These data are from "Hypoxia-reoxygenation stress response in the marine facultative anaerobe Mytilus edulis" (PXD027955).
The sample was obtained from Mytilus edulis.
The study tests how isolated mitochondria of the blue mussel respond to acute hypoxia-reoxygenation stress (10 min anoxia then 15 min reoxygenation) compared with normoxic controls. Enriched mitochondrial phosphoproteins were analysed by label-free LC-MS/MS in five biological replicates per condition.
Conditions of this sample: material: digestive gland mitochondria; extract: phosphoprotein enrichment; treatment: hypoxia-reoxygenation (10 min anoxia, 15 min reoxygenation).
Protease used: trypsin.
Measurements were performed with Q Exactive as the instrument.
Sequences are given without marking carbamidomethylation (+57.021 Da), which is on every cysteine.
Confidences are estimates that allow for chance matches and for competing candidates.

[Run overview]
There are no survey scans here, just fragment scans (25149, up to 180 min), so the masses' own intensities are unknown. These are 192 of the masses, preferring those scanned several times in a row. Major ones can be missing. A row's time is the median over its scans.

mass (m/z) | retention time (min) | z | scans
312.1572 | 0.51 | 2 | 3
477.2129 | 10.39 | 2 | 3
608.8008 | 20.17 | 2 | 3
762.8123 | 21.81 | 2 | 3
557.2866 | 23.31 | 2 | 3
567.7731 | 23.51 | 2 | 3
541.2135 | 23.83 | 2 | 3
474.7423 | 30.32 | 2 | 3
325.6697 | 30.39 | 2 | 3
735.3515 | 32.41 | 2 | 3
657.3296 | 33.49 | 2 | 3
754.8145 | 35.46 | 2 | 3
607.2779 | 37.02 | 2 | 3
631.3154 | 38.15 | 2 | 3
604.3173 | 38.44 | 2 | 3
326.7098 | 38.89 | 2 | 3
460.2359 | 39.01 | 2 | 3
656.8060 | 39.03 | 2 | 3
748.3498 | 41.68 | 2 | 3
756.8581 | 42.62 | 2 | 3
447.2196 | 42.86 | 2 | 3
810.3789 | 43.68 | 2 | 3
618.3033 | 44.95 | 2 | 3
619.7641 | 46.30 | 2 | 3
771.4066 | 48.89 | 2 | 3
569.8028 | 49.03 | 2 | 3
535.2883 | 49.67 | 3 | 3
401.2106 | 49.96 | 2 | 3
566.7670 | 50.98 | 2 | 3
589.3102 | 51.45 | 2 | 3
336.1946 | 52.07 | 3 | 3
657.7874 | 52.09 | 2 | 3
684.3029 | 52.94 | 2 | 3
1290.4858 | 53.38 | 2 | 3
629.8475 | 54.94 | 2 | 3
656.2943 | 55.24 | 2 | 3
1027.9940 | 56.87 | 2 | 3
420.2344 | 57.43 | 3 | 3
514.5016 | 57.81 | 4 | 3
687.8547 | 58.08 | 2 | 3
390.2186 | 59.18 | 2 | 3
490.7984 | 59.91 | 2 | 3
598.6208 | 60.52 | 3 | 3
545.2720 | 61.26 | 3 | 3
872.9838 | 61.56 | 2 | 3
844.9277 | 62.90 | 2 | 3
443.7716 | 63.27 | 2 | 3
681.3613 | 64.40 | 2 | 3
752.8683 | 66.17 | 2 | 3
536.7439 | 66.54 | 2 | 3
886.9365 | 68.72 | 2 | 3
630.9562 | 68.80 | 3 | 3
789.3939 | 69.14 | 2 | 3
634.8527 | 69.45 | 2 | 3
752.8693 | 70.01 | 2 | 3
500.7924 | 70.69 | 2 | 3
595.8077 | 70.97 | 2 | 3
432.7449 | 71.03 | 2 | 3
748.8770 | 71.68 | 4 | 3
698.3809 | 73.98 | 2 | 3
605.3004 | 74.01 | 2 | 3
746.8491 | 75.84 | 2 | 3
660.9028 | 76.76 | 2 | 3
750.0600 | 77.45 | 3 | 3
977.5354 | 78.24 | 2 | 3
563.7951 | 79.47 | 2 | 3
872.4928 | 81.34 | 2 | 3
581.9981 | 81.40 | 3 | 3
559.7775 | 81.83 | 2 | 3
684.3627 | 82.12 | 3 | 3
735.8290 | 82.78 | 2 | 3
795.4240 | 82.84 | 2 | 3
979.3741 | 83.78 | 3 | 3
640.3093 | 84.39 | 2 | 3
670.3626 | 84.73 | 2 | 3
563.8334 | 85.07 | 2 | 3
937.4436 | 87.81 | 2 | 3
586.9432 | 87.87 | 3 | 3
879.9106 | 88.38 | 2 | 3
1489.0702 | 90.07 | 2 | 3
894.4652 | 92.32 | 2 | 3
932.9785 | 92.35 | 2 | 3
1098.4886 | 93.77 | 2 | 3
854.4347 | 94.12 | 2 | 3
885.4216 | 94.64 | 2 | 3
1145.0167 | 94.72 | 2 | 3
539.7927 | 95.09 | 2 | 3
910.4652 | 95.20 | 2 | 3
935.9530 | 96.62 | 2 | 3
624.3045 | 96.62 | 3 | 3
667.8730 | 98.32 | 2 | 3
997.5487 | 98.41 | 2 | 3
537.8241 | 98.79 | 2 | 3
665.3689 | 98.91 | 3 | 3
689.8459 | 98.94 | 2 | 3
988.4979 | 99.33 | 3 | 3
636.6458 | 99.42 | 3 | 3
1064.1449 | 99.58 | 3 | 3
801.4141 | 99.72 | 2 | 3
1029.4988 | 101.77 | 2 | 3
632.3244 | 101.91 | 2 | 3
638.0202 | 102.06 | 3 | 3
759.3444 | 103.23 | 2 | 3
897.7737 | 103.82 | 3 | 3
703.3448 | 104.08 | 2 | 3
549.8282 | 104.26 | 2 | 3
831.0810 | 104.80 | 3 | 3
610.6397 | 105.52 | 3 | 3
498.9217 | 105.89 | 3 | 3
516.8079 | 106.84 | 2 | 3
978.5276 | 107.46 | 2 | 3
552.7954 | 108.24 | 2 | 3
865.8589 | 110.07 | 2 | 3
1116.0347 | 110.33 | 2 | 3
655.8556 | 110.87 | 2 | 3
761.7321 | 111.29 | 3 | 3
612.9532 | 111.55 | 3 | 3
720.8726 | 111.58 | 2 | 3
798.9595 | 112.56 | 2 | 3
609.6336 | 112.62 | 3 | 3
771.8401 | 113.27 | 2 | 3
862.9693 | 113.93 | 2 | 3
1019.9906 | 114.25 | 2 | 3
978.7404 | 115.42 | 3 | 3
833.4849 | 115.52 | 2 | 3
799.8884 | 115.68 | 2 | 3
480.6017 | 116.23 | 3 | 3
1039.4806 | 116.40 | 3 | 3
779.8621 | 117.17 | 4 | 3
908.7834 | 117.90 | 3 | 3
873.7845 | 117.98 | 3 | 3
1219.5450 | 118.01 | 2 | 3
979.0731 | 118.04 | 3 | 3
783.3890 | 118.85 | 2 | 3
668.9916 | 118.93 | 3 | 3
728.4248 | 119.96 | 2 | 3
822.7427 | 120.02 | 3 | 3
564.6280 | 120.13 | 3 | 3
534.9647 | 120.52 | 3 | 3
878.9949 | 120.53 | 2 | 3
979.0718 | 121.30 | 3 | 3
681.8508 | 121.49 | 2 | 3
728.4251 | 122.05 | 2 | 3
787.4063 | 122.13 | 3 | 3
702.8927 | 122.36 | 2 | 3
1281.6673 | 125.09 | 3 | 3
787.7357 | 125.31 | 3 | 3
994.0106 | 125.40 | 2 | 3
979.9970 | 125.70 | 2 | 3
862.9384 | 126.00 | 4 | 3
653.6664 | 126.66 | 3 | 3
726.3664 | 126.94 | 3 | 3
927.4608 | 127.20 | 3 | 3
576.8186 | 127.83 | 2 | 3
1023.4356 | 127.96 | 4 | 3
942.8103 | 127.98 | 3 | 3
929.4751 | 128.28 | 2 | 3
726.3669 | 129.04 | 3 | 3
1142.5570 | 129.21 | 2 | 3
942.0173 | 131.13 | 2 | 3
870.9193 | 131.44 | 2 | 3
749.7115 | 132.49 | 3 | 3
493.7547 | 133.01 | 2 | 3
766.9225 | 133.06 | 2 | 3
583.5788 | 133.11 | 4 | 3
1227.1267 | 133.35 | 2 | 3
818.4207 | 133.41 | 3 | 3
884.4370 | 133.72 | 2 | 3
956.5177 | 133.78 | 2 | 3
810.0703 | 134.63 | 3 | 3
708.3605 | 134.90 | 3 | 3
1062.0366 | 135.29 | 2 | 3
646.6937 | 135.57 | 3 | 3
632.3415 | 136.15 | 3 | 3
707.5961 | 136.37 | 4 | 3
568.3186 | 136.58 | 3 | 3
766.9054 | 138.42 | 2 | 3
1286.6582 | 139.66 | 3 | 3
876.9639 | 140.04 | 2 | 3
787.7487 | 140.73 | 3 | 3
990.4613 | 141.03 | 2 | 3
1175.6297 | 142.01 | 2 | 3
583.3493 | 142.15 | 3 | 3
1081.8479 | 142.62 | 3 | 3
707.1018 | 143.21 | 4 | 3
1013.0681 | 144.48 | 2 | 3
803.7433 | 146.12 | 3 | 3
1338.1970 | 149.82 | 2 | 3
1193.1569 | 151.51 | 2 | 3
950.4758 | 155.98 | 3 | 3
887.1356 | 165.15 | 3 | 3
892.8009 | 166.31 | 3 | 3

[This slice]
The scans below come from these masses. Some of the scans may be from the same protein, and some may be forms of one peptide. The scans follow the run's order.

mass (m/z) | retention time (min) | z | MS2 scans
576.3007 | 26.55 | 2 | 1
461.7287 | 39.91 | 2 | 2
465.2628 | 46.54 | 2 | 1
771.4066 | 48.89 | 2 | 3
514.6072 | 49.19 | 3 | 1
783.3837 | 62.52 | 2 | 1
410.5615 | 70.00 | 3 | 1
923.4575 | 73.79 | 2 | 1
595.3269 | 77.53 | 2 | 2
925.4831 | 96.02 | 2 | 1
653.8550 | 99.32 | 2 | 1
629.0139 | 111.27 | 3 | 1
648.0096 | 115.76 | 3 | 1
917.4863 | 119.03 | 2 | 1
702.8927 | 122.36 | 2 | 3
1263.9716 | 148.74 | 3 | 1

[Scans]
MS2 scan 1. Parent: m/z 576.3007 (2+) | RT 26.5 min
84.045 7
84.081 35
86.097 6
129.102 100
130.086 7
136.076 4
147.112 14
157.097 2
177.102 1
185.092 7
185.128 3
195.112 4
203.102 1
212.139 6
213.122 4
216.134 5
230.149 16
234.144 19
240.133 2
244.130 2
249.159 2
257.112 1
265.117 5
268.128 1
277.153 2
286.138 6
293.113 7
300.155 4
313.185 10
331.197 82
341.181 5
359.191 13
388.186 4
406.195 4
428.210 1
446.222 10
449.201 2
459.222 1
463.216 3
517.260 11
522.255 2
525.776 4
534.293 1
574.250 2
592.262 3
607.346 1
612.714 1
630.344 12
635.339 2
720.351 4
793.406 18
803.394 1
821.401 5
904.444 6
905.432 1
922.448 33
Best hit: TKEYLADPSK
Certainty: very high
Close rivals: none in contention
Protein: 60S acidic ribosomal protein P0 (MEDL_26391, A0A8S3RZZ6)
Marked peaks: y1 +K at 147.112, y2 +S at 234.144, y3 +P at 331.197, y4 +D at 446.222, y5 +A at 517.260, y6 +L at 630.344, y7 +Y at 793.406, y8 +E at 922.448, y9^2 +K at 525.776, b2 +TK at 230.149, b3 +E at 359.191, b4 +Y at 522.255, b5 +L at 635.339, b7 +AD at 821.401, y1-H2O at 129.102, y1-NH3 at 130.086, y2-H2O at 216.134, y3-H2O at 313.185, y4-H2O at 428.210, y8-H2O at 904.444, b2-H2O at 212.139, b2-NH3 at 213.122, b3-H2O at 341.181, b7-H2O at 803.394, a5 at 607.346, internal PS-CO at 157.097, internal PS at 185.092, internal LA at 185.128, internal YL-CO at 249.159, internal EY-CO at 265.117, internal YL at 277.153, internal EY at 293.113, internal LAD at 300.155, internal EYL-H2O at 388.186, internal EYL at 406.195, internal YLAD at 463.216, internal KEYL at 534.293, immonium E-H2O at 84.045, immonium K-NH3 at 84.081, immonium L/I at 86.097, immonium Y at 136.076

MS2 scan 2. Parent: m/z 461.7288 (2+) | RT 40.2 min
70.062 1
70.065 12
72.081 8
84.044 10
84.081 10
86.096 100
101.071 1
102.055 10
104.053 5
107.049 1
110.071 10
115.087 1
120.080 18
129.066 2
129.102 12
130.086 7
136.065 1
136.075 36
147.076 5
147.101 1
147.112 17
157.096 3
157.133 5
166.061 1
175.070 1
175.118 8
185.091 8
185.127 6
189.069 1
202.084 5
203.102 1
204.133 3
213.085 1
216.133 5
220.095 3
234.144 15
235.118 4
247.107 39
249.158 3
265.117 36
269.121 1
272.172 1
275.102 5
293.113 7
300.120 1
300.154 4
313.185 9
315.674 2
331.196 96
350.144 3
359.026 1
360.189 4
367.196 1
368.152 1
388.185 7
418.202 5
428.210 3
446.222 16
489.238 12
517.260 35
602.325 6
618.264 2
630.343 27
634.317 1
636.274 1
Compared with scan 1, the neutral mass is about 229.14 Da lighter. The peaks in common include that scan's y1, y2, y3, y4, y5 and y6. Shifted by that mass: that scan's b4 to 293.113 (b2 here).
Best hit: EYLADPSK
Certainty: very high
Close rivals: none in contention
Protein: 60S acidic ribosomal protein P0 (MEDL_26391, A0A8S3RZZ6)
Marked peaks: y1 +K at 147.112, y2 +S at 234.144, y3 +P at 331.196, y4 +D at 446.222, y5 +A at 517.260, y6 +L at 630.343, y6^2 at 315.674, b2 +EY at 293.113, y1-H2O at 129.102, y1-NH3 at 130.086, y2-H2O at 216.133, y3-H2O at 313.185, y4-H2O at 428.210, b2-H2O at 275.102, b3-H2O at 388.185, a1 at 102.055, a2 at 265.117, internal PS-CO at 157.096, internal LA-CO at 157.133, internal PS at 185.091, internal LA at 185.127, internal DP at 213.085, internal LAD at 300.154, immonium P at 70.065, immonium E-H2O at 84.044, immonium K-NH3 at 84.081, immonium L/I at 86.096, immonium Y at 136.075

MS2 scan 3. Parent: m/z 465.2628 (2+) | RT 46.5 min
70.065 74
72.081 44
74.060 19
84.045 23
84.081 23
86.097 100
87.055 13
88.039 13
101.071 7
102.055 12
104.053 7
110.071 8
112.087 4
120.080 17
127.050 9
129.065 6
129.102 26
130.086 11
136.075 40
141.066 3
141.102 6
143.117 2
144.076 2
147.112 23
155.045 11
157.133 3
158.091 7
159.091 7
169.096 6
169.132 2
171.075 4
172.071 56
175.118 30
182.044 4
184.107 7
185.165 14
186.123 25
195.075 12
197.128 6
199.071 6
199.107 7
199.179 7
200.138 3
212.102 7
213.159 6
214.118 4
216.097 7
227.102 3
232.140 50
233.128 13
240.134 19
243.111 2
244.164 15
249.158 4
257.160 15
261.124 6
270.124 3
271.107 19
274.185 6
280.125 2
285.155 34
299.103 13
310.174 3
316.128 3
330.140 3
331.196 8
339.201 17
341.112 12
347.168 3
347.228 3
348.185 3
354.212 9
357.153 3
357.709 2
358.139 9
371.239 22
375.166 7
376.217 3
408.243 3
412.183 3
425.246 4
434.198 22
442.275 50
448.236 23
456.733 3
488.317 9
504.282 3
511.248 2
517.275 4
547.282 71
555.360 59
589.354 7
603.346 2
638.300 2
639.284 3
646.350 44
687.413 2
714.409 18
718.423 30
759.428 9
Best hit: NPYLAPVR
Certainty: very high
Close rivals: none in contention
Protein: POR (MEDL_17426, A0A8S3RCN0)
Marked peaks: y1 +R at 175.118, y2 +V at 274.185, y3 +P at 371.239, y4 +A at 442.275, y5 +L at 555.360, y6 +Y at 718.423, y7^2 +P at 408.243, b2 +NP at 212.102, b3 +Y at 375.166, y1-NH3 at 158.091, y2-NH3 at 257.160, y3-NH3 at 354.212, y4-NH3 at 425.246, b2-NH3 at 195.075, b3-H2O at 357.153, b3-NH3 at 358.139, a1 at 87.055, a2 at 184.107, a3 at 347.168, immonium P at 70.065, immonium V at 72.081, immonium L/I at 86.097, immonium R-NH3 at 112.087, immonium Y at 136.075

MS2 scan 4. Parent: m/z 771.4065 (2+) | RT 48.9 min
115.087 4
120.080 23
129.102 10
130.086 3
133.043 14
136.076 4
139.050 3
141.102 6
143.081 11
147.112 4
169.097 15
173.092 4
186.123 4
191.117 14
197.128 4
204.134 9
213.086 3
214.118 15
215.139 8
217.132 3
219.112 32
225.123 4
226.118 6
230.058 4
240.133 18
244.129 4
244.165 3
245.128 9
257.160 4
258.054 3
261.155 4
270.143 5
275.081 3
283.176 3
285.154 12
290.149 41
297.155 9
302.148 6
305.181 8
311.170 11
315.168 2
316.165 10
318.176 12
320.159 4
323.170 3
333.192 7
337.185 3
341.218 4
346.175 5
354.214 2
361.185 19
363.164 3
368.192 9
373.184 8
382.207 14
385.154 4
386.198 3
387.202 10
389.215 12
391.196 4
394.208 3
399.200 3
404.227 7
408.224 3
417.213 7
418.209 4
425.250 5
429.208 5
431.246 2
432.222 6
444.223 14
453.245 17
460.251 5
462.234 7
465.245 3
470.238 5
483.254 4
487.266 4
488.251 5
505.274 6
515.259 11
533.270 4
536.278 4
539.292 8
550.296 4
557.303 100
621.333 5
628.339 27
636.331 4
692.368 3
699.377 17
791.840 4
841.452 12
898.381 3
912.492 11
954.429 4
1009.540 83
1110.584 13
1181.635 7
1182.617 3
Best hit: FAAAATPAAAAAPAAGGGK
Certainty: very high
Close rivals: none in contention
Protein: 60S acidic ribosomal protein P0 (MEDL_26391, A0A8S3RZZ6)
Marked peaks: y1 +K at 147.112, y2 +G at 204.134, y3 +G at 261.155, y4 +G at 318.176, y5 +A at 389.215, y6 +A at 460.251, y7 +P at 557.303, y8 +A at 628.339, y9 +A at 699.377, y11 +AA at 841.452, y12 +A at 912.492, y13 +P at 1009.540, y13^2 at 505.274, y14 +T at 1110.584, y15 +A at 1181.635, b2 +FA at 219.112, b3 +A at 290.149, b4 +A at 361.185, b5 +A at 432.222, b6 +T at 533.270, y1-H2O at 129.102, y1-NH3 at 130.086, y2-H2O at 186.123, y3-NH3 at 244.129, b6-H2O at 515.259, a2 at 191.117, a4 at 333.192, a5 at 404.227, internal AA-CO at 115.087, internal PA-CO at 141.102, internal AA at 143.081, internal PA at 169.097, internal AT at 173.092, internal AAA at 214.118, internal PAA at 240.133, internal ATP at 270.143, internal AAAA at 285.154, internal PAAG at 297.155, internal PAAA at 311.170, internal AAAT at 315.168, internal PAAAA at 382.207, internal PAAAAA at 453.245, immonium F at 120.080

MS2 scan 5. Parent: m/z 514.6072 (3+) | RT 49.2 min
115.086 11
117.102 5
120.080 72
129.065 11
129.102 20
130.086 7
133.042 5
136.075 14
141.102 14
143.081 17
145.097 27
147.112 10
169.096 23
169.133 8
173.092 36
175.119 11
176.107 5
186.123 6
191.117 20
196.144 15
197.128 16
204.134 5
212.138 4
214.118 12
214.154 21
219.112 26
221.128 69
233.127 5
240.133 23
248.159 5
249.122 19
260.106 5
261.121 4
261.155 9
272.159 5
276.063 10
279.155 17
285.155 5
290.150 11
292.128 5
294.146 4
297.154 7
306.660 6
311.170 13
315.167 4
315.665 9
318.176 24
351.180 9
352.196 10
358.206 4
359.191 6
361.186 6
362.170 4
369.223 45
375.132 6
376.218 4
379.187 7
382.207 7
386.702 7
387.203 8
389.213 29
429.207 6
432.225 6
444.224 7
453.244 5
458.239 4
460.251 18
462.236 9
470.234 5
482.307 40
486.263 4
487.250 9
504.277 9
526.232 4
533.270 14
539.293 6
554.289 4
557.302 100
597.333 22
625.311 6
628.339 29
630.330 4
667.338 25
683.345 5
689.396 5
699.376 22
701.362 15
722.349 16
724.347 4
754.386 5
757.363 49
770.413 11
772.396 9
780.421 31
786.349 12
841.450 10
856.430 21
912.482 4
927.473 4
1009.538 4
The same neutral mass as scan 4, in a different charge state and at about the same time. Recurring here: scan 4's y5, y6, y7, y8, y9, y11, y12 and y13.
Best hit: FAAAATPAAAAAPAAGGGK
Certainty: very high
Close rivals: none in contention
Protein: 60S acidic ribosomal protein P0 (MEDL_26391, A0A8S3RZZ6)
Marked peaks: y1 +K at 147.112, y2 +G at 204.134, y3 +G at 261.155, y4 +G at 318.176, y5 +A at 389.213, y6 +A at 460.251, y7 +P at 557.302, y7^2 at 279.155, y8 +A at 628.339, y9 +A at 699.376, y10 +A at 770.413, y11 +A at 841.450, y12 +A at 912.482, y13 +P at 1009.538, b2 +FA at 219.112, b3 +A at 290.150, b4 +A at 361.186, b5 +A at 432.225, b6 +T at 533.270, b8 +PA at 701.362, b9 +A at 772.396, y1-H2O at 129.102, y1-NH3 at 130.086, y2-H2O at 186.123, b8-H2O at 683.345, b9-H2O at 754.386, a2 at 191.117, internal AAA at 214.118, internal PAA at 240.133, internal AAAA at 285.155, internal PAAG at 297.154, internal PAAA at 311.170, internal AAAT at 315.167, internal PAAAA at 382.207, internal PAAAAA at 453.244, immonium F at 120.080
Probably mixed in: TAVCDIPPR, charge 2, m/z 514.77; its peaks: b2 at 173.092, y1 at 175.119, b3 at 272.159, y3 at 369.223, y4 at 482.307, y5 at 597.333, y6 at 757.363, y7 at 856.430, y8 at 927.473

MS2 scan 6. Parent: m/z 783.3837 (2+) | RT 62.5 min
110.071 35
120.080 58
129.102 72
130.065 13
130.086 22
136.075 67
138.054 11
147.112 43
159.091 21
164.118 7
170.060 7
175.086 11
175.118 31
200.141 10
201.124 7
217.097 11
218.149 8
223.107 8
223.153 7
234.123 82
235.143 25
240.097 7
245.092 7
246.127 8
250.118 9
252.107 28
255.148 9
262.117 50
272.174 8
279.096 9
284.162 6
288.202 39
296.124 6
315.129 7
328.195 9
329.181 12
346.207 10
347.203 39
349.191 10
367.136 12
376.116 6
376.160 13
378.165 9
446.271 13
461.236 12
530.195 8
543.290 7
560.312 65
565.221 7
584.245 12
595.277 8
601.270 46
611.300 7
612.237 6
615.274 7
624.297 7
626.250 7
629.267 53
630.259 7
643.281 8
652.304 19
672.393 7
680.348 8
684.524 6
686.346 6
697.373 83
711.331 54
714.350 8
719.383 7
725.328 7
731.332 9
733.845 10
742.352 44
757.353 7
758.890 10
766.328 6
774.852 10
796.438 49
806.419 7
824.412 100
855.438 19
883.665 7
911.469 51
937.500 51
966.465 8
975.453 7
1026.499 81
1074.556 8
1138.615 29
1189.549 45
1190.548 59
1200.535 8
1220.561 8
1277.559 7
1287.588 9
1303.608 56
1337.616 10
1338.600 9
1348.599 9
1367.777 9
Best hit: VYDNHILSYDQAK
Certainty: very high
Close rivals: none in contention
Protein: EXOG (MEDL_36717, A0A8S3SSQ1)
Marked peaks: y1 +K at 147.112, y2 +A at 218.149, y3 +Q at 346.207, y4 +D at 461.236, y5 +Y at 624.297, y6 +S at 711.331, y7 +L at 824.412, y8 +I at 937.500, y9 +H at 1074.556, y11 +DN at 1303.608, y12^2 +Y at 733.845, b3 +VYD at 378.165, b5 +NH at 629.267, b6 +I at 742.352, b7 +L at 855.438, b10 +SYD at 1220.561, b11 +Q at 1348.599, y1-H2O at 129.102, y1-NH3 at 130.086, y2-H2O at 200.141, y2-NH3 at 201.124, y3-H2O at 328.195, y3-NH3 at 329.181, b5-NH3 at 612.237, b6-NH3 at 725.328, a2 at 235.143, a5 at 601.270, a6 at 714.350, internal DQA at 315.129, internal DNH at 367.136, internal YDNH at 530.195, immonium H at 110.071, immonium Y at 136.075
Probably mixed in: NFNYDDVHNVTAR, charge 2, m/z 782.86; its peaks: y1 at 175.118, b2 at 262.117, y3 at 347.203, b3 at 376.160, y4 at 446.271, y5 at 560.312, y6 at 697.373, y7 at 796.438, y8 at 911.469, y9 at 1026.499, y10 at 1189.549

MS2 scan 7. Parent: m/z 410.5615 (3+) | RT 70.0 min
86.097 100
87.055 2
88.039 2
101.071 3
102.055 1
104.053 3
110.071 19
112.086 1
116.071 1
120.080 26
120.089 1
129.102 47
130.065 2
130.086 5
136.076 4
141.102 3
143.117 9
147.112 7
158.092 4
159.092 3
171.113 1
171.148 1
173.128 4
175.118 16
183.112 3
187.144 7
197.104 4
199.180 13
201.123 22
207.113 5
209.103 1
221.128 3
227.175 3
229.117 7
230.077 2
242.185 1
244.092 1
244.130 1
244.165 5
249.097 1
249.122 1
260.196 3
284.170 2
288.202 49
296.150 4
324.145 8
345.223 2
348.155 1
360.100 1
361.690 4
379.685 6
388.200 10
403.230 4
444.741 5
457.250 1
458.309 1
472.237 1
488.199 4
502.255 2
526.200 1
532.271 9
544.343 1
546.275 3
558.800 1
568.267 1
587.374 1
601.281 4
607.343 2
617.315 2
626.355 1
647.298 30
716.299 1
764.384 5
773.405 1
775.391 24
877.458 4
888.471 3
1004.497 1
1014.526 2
Best hit: ILDIKDEDLR
Certainty: very high
Close rivals: none in contention
Protein: 60S acidic ribosomal protein P0 (MEDL_26391, A0A8S3RZZ6)
Marked peaks: y1 +R at 175.118, y2 +L at 288.202, y3 +D at 403.230, y4 +E at 532.271, y5 +D at 647.298, y6 +K at 775.391, y6^2 at 388.200, y7 +I at 888.471, y7^2 at 444.741, y8^2 +D at 502.255, y9^2 +L at 558.800, b2 +IL at 227.175, y1-NH3 at 158.092, y6-NH3^2 at 379.685, a2 at 199.180, internal LD-CO at 201.123, internal LD at 229.117, internal IK at 242.185, internal KD at 244.130, internal DED at 360.100, internal DIKD at 472.237, internal KDED at 488.199, immonium L/I at 86.097, immonium D at 88.039, immonium E at 102.055, immonium R-NH3 at 112.086

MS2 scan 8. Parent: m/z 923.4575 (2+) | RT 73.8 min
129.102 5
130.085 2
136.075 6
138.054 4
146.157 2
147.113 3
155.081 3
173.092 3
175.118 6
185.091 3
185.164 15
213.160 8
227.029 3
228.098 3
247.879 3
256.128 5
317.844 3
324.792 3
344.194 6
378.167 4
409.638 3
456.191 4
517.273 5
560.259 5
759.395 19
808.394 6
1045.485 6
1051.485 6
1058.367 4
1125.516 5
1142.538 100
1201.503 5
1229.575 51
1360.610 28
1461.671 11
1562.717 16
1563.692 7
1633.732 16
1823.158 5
Best hit: IVATTMSPGNDIEENVR
Certainty: very high
Close rivals: none in contention
Protein: Rab5 (MEDL_33987, A0A8S3SR47)
Marked peaks: y1 +R at 175.118, y4 +ENV at 517.273, y6 +IE at 759.395, y9 +GND at 1045.485, y10 +P at 1142.538, y11 +S at 1229.575, y12 +M at 1360.610, y13 +T at 1461.671, y14 +T at 1562.717, y15 +A at 1633.732, b2 +IV at 213.160, y10-NH3 at 1125.516, a2 at 185.164, internal PG at 155.081, internal AT at 173.092, internal SP at 185.091

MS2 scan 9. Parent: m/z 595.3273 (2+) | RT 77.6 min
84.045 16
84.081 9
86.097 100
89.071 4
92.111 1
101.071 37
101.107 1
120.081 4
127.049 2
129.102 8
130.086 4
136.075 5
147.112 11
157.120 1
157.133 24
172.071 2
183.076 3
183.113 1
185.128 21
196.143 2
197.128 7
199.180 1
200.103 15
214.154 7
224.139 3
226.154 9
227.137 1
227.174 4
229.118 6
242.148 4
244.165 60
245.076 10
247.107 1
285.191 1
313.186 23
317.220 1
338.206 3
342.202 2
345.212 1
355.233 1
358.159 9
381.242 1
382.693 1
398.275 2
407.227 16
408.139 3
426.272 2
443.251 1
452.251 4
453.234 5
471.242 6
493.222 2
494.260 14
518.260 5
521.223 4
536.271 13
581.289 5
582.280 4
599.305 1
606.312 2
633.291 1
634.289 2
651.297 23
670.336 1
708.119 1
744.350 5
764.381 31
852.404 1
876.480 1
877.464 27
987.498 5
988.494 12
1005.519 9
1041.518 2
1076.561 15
Best hit: IAQLLDEYPK
Certainty: very high
Close rivals: none in contention
Protein: 60S acidic ribosomal protein P0 (MEDL_26391, A0A8S3RZZ6)
Marked peaks: y1 +K at 147.112, y2 +P at 244.165, y3 +Y at 407.227, y4 +E at 536.271, y5 +D at 651.297, y6 +L at 764.381, y6^2 at 382.693, y7 +L at 877.464, y8 +Q at 1005.519, y9 +A at 1076.561, b2 +IA at 185.128, b3 +Q at 313.186, b4 +L at 426.272, y1-H2O at 129.102, y1-NH3 at 130.086, y2-H2O at 226.154, y2-NH3 at 227.137, y4-H2O at 518.260, y5-H2O at 633.291, y8-NH3 at 988.494, y8-H2O^2 at 494.260, a2 at 157.133, a3 at 285.191, a4 at 398.275, internal LL-CO at 199.180, internal AQ at 200.103, internal QL-CO at 214.154, internal LL at 227.174, internal LD at 229.118, internal QL at 242.148, internal DE at 245.076, internal LLD at 342.202, internal QLL at 355.233, internal LDE at 358.159, internal DEY at 408.139, internal LLDE at 471.242, internal LDEY at 521.223, immonium E-H2O at 84.045, immonium K-NH3 at 84.081, immonium L/I at 86.097, immonium Q at 101.071, immonium K at 101.107, immonium Y at 136.075

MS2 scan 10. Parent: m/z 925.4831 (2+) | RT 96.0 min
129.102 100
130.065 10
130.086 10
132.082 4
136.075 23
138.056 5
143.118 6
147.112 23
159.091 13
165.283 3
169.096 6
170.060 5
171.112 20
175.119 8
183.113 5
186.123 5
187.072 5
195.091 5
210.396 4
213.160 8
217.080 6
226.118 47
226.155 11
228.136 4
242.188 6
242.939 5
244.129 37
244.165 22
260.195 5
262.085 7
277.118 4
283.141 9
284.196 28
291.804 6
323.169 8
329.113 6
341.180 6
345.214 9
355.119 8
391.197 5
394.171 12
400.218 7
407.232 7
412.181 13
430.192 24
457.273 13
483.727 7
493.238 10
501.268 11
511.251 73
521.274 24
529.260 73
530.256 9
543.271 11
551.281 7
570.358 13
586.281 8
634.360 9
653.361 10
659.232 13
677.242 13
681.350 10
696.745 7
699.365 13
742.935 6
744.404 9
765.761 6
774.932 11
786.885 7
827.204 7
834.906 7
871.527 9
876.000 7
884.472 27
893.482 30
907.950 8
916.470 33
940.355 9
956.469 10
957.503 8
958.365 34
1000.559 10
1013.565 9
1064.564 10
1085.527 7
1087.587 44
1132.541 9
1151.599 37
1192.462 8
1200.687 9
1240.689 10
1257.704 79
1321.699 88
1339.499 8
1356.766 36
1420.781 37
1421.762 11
Best hit: EGDKVGLSESTLLNM[+15.9949]LK
Certainty: very high
Close rivals: none in contention
Protein: 60S acidic ribosomal protein P0 (MEDL_26391, A0A8S3RZZ6)
Marked peaks: y1 +K at 147.112, y2 +L at 260.195, y3 +M[+15.9949] at 407.232, y4 +N at 521.274, y5 +L at 634.360, y9 at 1064.564, y10 +S at 1151.599, y12 +GL at 1321.699, y14^2 +KV at 774.932, b2 +EG at 187.072, b4 +DK at 430.192, b5 +V at 529.260, b6 +G at 586.281, b7 +L at 699.365, y1-H2O at 129.102, y1-NH3 at 130.086, y2-H2O at 242.188, y4-CH4SO at 457.273, y5-CH4SO at 570.358, y8-CH4SO at 871.527, y9-CH4SO at 1000.559, y11-CH4SO at 1200.687, y12-CH4SO at 1257.704, y13-CH4SO at 1356.766, y14-CH4SO^2 at 742.935, b4-H2O at 412.181, b5-H2O at 511.251, b7-H2O at 681.350, b15-H2O^2 at 786.885, a5 at 501.268, p-CH4SO^2 at 893.482, p-H2O^2 at 916.470, internal GDKV at 400.218

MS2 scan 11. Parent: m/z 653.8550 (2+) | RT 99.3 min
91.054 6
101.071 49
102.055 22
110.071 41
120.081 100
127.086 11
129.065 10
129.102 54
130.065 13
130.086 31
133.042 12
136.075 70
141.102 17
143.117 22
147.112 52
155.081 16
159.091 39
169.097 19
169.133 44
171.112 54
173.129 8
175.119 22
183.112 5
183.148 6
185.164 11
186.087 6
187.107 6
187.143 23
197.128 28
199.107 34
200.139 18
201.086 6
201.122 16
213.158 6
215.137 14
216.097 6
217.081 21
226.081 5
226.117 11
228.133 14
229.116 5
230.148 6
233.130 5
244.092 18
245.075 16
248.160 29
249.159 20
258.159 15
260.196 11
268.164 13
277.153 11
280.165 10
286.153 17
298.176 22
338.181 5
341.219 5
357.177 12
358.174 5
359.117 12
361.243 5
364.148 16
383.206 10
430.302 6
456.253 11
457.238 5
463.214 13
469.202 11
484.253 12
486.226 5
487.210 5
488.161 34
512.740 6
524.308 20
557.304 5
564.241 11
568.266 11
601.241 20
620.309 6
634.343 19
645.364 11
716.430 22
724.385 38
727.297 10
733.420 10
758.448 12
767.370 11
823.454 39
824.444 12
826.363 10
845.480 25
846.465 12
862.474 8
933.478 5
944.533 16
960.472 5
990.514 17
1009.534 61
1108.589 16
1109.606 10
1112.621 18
Best hit: TPVWVAEYITK
Certainty: very high
Close rivals: none in contention
Protein: EXOG (MEDL_36717, A0A8S3SSQ1)
Marked peaks: y1 +K at 147.112, y2 +T at 248.160, y3 +I at 361.243, y4 +Y at 524.308, y6 +AE at 724.385, y7 +V at 823.454, y8 +W at 1009.534, y9 +V at 1108.589, b2 +TP at 199.107, b3 +V at 298.176, b4 +W at 484.253, y1-H2O at 129.102, y1-NH3 at 130.086, y2-H2O at 230.148, b3-H2O at 280.165, a2 at 171.112, internal AEY at 364.148, internal PVW at 383.206, internal VAEY at 463.214, immonium E at 102.055, immonium Y at 136.075, immonium W at 159.091

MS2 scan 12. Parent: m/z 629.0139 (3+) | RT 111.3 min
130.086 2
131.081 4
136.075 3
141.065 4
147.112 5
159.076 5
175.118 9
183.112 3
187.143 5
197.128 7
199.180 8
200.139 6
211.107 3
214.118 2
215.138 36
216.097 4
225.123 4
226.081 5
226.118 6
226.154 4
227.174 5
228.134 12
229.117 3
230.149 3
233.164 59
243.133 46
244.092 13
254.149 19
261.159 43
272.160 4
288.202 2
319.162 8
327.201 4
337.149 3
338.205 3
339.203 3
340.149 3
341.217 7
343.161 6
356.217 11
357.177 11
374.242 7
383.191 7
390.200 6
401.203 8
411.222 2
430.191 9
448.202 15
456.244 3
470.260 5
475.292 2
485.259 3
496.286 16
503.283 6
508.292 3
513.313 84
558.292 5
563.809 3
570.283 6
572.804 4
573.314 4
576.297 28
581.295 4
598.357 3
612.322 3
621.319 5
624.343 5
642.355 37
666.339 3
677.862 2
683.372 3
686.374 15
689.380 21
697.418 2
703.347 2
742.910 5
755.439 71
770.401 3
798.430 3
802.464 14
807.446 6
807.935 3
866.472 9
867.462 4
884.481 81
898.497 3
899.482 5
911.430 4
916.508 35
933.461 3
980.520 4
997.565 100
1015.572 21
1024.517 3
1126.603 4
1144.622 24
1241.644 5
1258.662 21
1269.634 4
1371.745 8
Best hit: GTIEILNEVNLIKEGDK
Certainty: very high
Close rivals: none in contention
Protein: 60S acidic ribosomal protein P0 (MEDL_26391, A0A8S3RZZ6)
Marked peaks: y1 +K at 147.112, y3 +GD at 319.162, y4 +E at 448.202, y5 +K at 576.297, y6 +I at 689.380, y7 +L at 802.464, y8 +N at 916.508, y9 +V at 1015.572, y9^2 at 508.292, y10 +E at 1144.622, y11 +N at 1258.662, y12 +L at 1371.745, y12^2 at 686.374, y13^2 +I at 742.910, y14^2 +E at 807.446, b2 +GT at 159.076, b3 +I at 272.160, b4 +E at 401.203, y1-NH3 at 130.086, y4-H2O at 430.191, y5-H2O at 558.292, y8-H2O at 898.497, y8-NH3 at 899.482, y9-H2O at 997.565, y10-H2O at 1126.603, y10-H2O^2 at 563.809, y11-NH3 at 1241.644, y11-NH3^2 at 621.319, y12-NH3^2 at 677.862, y14-H2O^2 at 798.430, b2-H2O at 141.065, b3-H2O at 254.149, b4-H2O at 383.191, a2 at 131.081, internal VNL at 327.201, internal IEI-H2O at 338.205, internal ILN at 341.217, internal NEV at 343.161, internal IEI at 356.217, internal LNE at 357.177, internal LNEV at 456.244, internal EILN at 470.260

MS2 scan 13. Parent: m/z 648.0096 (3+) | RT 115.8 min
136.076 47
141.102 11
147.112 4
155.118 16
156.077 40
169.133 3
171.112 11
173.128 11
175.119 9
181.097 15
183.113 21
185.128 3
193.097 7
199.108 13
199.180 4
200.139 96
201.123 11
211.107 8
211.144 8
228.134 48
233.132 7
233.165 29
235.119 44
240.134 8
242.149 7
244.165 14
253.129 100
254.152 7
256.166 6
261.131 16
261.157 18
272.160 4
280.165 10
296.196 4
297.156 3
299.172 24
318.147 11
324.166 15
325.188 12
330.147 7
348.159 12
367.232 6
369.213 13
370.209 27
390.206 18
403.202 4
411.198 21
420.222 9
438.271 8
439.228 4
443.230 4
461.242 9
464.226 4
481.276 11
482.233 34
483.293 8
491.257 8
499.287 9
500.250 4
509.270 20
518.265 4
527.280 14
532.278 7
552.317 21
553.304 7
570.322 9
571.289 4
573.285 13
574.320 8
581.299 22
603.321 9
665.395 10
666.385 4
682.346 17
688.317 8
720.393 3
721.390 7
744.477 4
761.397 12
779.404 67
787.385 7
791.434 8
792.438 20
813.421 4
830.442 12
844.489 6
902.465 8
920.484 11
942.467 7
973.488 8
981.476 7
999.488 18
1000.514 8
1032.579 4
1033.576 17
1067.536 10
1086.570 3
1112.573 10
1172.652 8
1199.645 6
Best hit: NIAALSLM[+15.9949]IGYPTVASAPH
Certainty: very high
Close rivals: none in contention
Protein: 60S acidic ribosomal protein P0 (MEDL_26391, A0A8S3RZZ6)
Marked peaks: y1 +H at 156.077, y2 +P at 253.129, y3 +A at 324.166, y4 +S at 411.198, y5 +A at 482.233, y6 +V at 581.299, y7 +T at 682.346, y8 +P at 779.404, y8^2 at 390.206, y9 +Y at 942.467, y10 +G at 999.488, y10^2 at 500.250, y11 +I at 1112.573, b2 +NI at 228.134, b3 +A at 299.172, b4 +A at 370.209, b5 +L at 483.293, b6 +S at 570.322, b8 +LM[+15.9949] at 830.442, y2-H2O at 235.119, y5-H2O at 464.226, y8-H2O at 761.397, y10-H2O at 981.476, b2-NH3 at 211.107, b6-H2O at 552.317, b7-H2O at 665.395, b7-NH3 at 666.385, b8-NH3 at 813.421, a2 at 200.139, internal IG at 171.112, internal LS-CO at 173.128, internal PT-H2O at 181.097, internal LS-H2O at 183.113, internal IA at 185.128, internal PT at 199.108, internal LS at 201.123, internal IAA at 256.166, internal ALS at 272.160, internal M[+15.9949]IG at 318.147, internal SLM[+15.9949]-H2O at 330.147, internal SLM[+15.9949] at 348.159, internal PTVA at 369.213, internal LSLM[+15.9949] at 461.242, internal PTVASA at 527.280, immonium Y at 136.076

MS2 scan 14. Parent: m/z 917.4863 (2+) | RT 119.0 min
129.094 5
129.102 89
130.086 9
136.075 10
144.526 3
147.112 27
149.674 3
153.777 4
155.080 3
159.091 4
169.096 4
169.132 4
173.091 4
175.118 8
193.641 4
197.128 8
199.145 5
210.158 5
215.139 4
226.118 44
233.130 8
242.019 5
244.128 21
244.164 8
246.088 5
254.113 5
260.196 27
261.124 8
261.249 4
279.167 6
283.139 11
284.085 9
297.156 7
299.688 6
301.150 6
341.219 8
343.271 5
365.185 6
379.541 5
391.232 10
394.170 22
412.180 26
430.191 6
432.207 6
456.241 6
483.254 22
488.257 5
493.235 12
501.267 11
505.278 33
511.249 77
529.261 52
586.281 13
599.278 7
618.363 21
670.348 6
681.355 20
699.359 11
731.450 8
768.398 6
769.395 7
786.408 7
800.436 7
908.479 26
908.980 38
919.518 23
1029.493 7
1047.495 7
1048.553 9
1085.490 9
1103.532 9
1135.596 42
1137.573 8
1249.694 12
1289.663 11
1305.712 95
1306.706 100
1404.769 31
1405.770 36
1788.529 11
Against scan 10, this peptide measures about 15.99 Da lighter. The peaks in common include scan 10's b4, b5, b6, b7, y1 and y2. Shifted by that mass: scan 10's y3 to 391.232, y4 to 505.278, y5 to 618.363, y9 to 1048.553, y10 to 1135.596.
Best hit: EGDKVGLSESTLLNMLK
Certainty: very high
Close rivals: none in contention
Protein: 60S acidic ribosomal protein P0 (MEDL_26391, A0A8S3RZZ6)
Marked peaks: y1 +K at 147.112, y2 +L at 260.196, y3 +M at 391.232, y4 +N at 505.278, y5 +L at 618.363, y6 +L at 731.450, y8 +ST at 919.518, y9 +E at 1048.553, y10 +S at 1135.596, y12 +GL at 1305.712, y13 +V at 1404.769, b4 at 430.191, b5 +V at 529.261, b6 +G at 586.281, b7 +L at 699.359, b8 +S at 786.408, b11 +EST at 1103.532, y1-H2O at 129.102, y1-NH3 at 130.086, y4-NH3 at 488.257, b3-H2O at 284.085, b4-H2O at 412.180, b5-H2O at 511.249, b7-H2O at 681.355, b8-H2O at 768.398, b11-H2O at 1085.490, a5 at 501.267, p-H2O^2 at 908.479, p-NH3^2 at 908.980, internal TL-H2O at 197.128, internal TL at 215.139, internal DK at 244.128, internal NM at 246.088, internal GDK at 301.150, internal LLN at 341.219, y12 iso1 at 1306.706, y13 iso1 at 1405.770

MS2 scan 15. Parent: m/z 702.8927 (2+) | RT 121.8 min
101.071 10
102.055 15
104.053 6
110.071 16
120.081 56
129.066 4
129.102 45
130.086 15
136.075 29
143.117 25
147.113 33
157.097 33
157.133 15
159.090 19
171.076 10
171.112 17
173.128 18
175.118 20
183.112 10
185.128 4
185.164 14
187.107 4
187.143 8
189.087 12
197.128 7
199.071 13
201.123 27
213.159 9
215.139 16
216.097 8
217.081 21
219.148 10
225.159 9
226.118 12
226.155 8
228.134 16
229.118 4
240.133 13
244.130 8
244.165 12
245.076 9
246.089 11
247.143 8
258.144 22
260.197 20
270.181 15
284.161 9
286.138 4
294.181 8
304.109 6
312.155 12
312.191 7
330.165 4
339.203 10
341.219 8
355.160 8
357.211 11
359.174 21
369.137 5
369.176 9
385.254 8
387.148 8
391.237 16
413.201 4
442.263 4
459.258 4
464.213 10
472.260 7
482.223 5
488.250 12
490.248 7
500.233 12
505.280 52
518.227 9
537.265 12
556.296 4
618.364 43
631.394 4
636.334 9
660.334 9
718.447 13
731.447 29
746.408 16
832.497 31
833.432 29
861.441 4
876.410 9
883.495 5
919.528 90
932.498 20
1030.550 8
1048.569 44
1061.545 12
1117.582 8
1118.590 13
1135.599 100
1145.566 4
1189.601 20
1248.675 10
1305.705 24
Relative to scan 14, the neutral mass is about 429.19 Da lighter. Shared peaks include scan 14's y3, y4, y5, y6, y8, y9, y10 and y12. Moved by the same mass: that scan's b6 to 157.097 (b2 here), b8 to 357.211 (b4 here).
Best hit: VGLSESTLLNMLK
Certainty: very high
Close rivals: none in contention
Protein: 60S acidic ribosomal protein P0 (MEDL_26391, A0A8S3RZZ6)
Marked peaks: y1 +K at 147.113, y2 +L at 260.197, y3 +M at 391.237, y4 +N at 505.280, y5 +L at 618.364, y6 +L at 731.447, y7 +T at 832.497, y8 +S at 919.528, y9 +E at 1048.569, y10 +S at 1135.599, y11 +L at 1248.675, y12 +G at 1305.705, b2 +VG at 157.097, b3 +L at 270.181, b4 +S at 357.211, y1-NH3 at 130.086, y4-NH3 at 488.250, y9-H2O at 1030.550, y10-H2O at 1117.582, b4-H2O at 339.203, a2 at 129.102, internal GL-CO at 143.117, internal ST-H2O at 171.076, internal GL at 171.112, internal LS-CO at 173.128, internal LS-H2O at 183.112, internal TL-CO at 187.143, internal ST at 189.087, internal TL-H2O at 197.128, internal SE-H2O at 199.071, internal LS at 201.123, internal TL at 215.139, internal SE at 217.081, internal LN at 228.134, internal GLS-H2O at 240.133, internal NM at 246.089, internal GLS at 258.144, internal LSE-H2O at 312.155, internal LSE at 330.165, internal LLN at 341.219, internal LNM at 359.174, internal TLLN at 442.263, internal LLNM at 472.260, immonium E at 102.055, immonium M at 104.053

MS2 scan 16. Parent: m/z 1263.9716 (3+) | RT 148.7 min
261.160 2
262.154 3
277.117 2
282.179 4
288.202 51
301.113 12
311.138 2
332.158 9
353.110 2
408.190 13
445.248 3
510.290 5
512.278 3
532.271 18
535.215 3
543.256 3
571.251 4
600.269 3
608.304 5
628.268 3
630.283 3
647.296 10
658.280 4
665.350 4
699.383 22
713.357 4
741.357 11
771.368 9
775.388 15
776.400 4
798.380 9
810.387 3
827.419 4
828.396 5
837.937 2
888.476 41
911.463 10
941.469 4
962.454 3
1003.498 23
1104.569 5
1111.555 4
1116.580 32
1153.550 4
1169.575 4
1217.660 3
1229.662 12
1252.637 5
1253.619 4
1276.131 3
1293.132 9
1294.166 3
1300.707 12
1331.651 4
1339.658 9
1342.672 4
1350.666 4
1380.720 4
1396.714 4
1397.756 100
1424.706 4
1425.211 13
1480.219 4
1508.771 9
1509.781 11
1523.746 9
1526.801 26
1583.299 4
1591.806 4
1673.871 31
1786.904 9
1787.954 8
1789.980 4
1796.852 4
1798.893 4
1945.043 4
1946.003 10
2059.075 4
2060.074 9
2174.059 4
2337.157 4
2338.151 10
Compared with scan 7, this peptide measures about 2560.23 Da heavier. Shared peaks include that scan's y2, y4, y5, y6 and y7.
Best hit: ISPFYYGLGIQNVYDN[+0.9840]GTIFEPAILDIKDEDLR
Certainty: low
Close rivals: none in contention
Protein: 60S acidic ribosomal protein P0 (MEDL_26391, A0A8S3RZZ6), if the peptide is right
Marked peaks: y2 +LR at 288.202, y4 +ED at 532.271, y5 +D at 647.296, y6 +K at 775.388, y7 +I at 888.476, y8 +D at 1003.498, y9 +L at 1116.580, y10 +I at 1229.662, y11 +A at 1300.707, y12 +P at 1397.756, y12^2 at 699.383, y13 +E at 1526.801, y14 +F at 1673.871, y17 +GTI at 1945.043, y18 +N[+0.9840] at 2060.074, y20 +YD at 2338.151, y20^2 at 1169.575, y22^2 +NV at 1276.131, y24^2 +IQ at 1396.714, y25^2 +G at 1425.211, y28^2 +YGL at 1591.806, b4 at 445.248, b5 +Y at 608.304, b6 +Y at 771.368, b7 +G at 828.396, b8 +L at 941.469, y5-NH3 at 630.283, y12-NH3 at 1380.720, y13-H2O at 1508.771, y13-NH3 at 1509.781, y23-NH3^2 at 1331.651, y28-NH3^2 at 1583.299, y31-NH3^2 at 1786.904, b7-H2O at 810.387, internal IF at 261.160, internal FE at 277.117, internal PAI at 282.179, internal FY at 311.138, internal SPF at 332.158, internal PFY at 408.190, internal PAILD at 510.290, internal PFYY at 571.251, internal PFYYGL at 741.357

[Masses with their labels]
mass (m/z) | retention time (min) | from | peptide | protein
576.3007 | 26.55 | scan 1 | TKEYLADPSK | 60S acidic ribosomal protein P0 (A0A8S3RZZ6)
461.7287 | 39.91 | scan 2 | EYLADPSK | 60S acidic ribosomal protein P0 (A0A8S3RZZ6)
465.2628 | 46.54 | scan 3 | NPYLAPVR | POR (A0A8S3RCN0)
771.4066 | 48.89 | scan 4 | FAAAATPAAAAAPAAGGGK | 60S acidic ribosomal protein P0 (A0A8S3RZZ6)
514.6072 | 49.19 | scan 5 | FAAAATPAAAAAPAAGGGK | 60S acidic ribosomal protein P0 (A0A8S3RZZ6)
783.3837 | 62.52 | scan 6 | VYDNHILSYDQAK | EXOG (A0A8S3SSQ1)
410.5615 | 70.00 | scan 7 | ILDIKDEDLR | 60S acidic ribosomal protein P0 (A0A8S3RZZ6)
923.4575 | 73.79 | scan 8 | IVATTMSPGNDIEENVR | Rab5 (A0A8S3SR47)
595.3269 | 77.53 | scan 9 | IAQLLDEYPK | 60S acidic ribosomal protein P0 (A0A8S3RZZ6)
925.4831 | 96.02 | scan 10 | EGDKVGLSESTLLNM[+15.9949]LK | 60S acidic ribosomal protein P0 (A0A8S3RZZ6)
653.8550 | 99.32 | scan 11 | TPVWVAEYITK | EXOG (A0A8S3SSQ1)
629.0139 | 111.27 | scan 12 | GTIEILNEVNLIKEGDK | 60S acidic ribosomal protein P0 (A0A8S3RZZ6)
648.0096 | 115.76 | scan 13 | NIAALSLM[+15.9949]IGYPTVASAPH | 60S acidic ribosomal protein P0 (A0A8S3RZZ6)
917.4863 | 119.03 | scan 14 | EGDKVGLSESTLLNMLK | 60S acidic ribosomal protein P0 (A0A8S3RZZ6)
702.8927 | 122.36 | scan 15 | VGLSESTLLNMLK | 60S acidic ribosomal protein P0 (A0A8S3RZZ6)
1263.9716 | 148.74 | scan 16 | ISPFYYGLGIQNVYDN[+0.9840]GTIFEPAILDIKDEDLR (uncertain) | 60S acidic ribosomal protein P0 (A0A8S3RZZ6), if the peptide is right

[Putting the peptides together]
- Scans 1, 2, 4, 5, 7, 9, 10, 12, 13, 14 and 15: 9 peptides of 60S acidic ribosomal protein P0 (MEDL_26391, A0A8S3RZZ6). These scans cover residues 17-26, 150-179, 203-212, 221-239 and 265-293 of its 315 residues. Scan 16 may belong here too.
- Scans 6 and 11: 2 peptides of EXOG (MEDL_36717, A0A8S3SSQ1). These scans cover residues 58-70 and 72-82 of its 273 residues.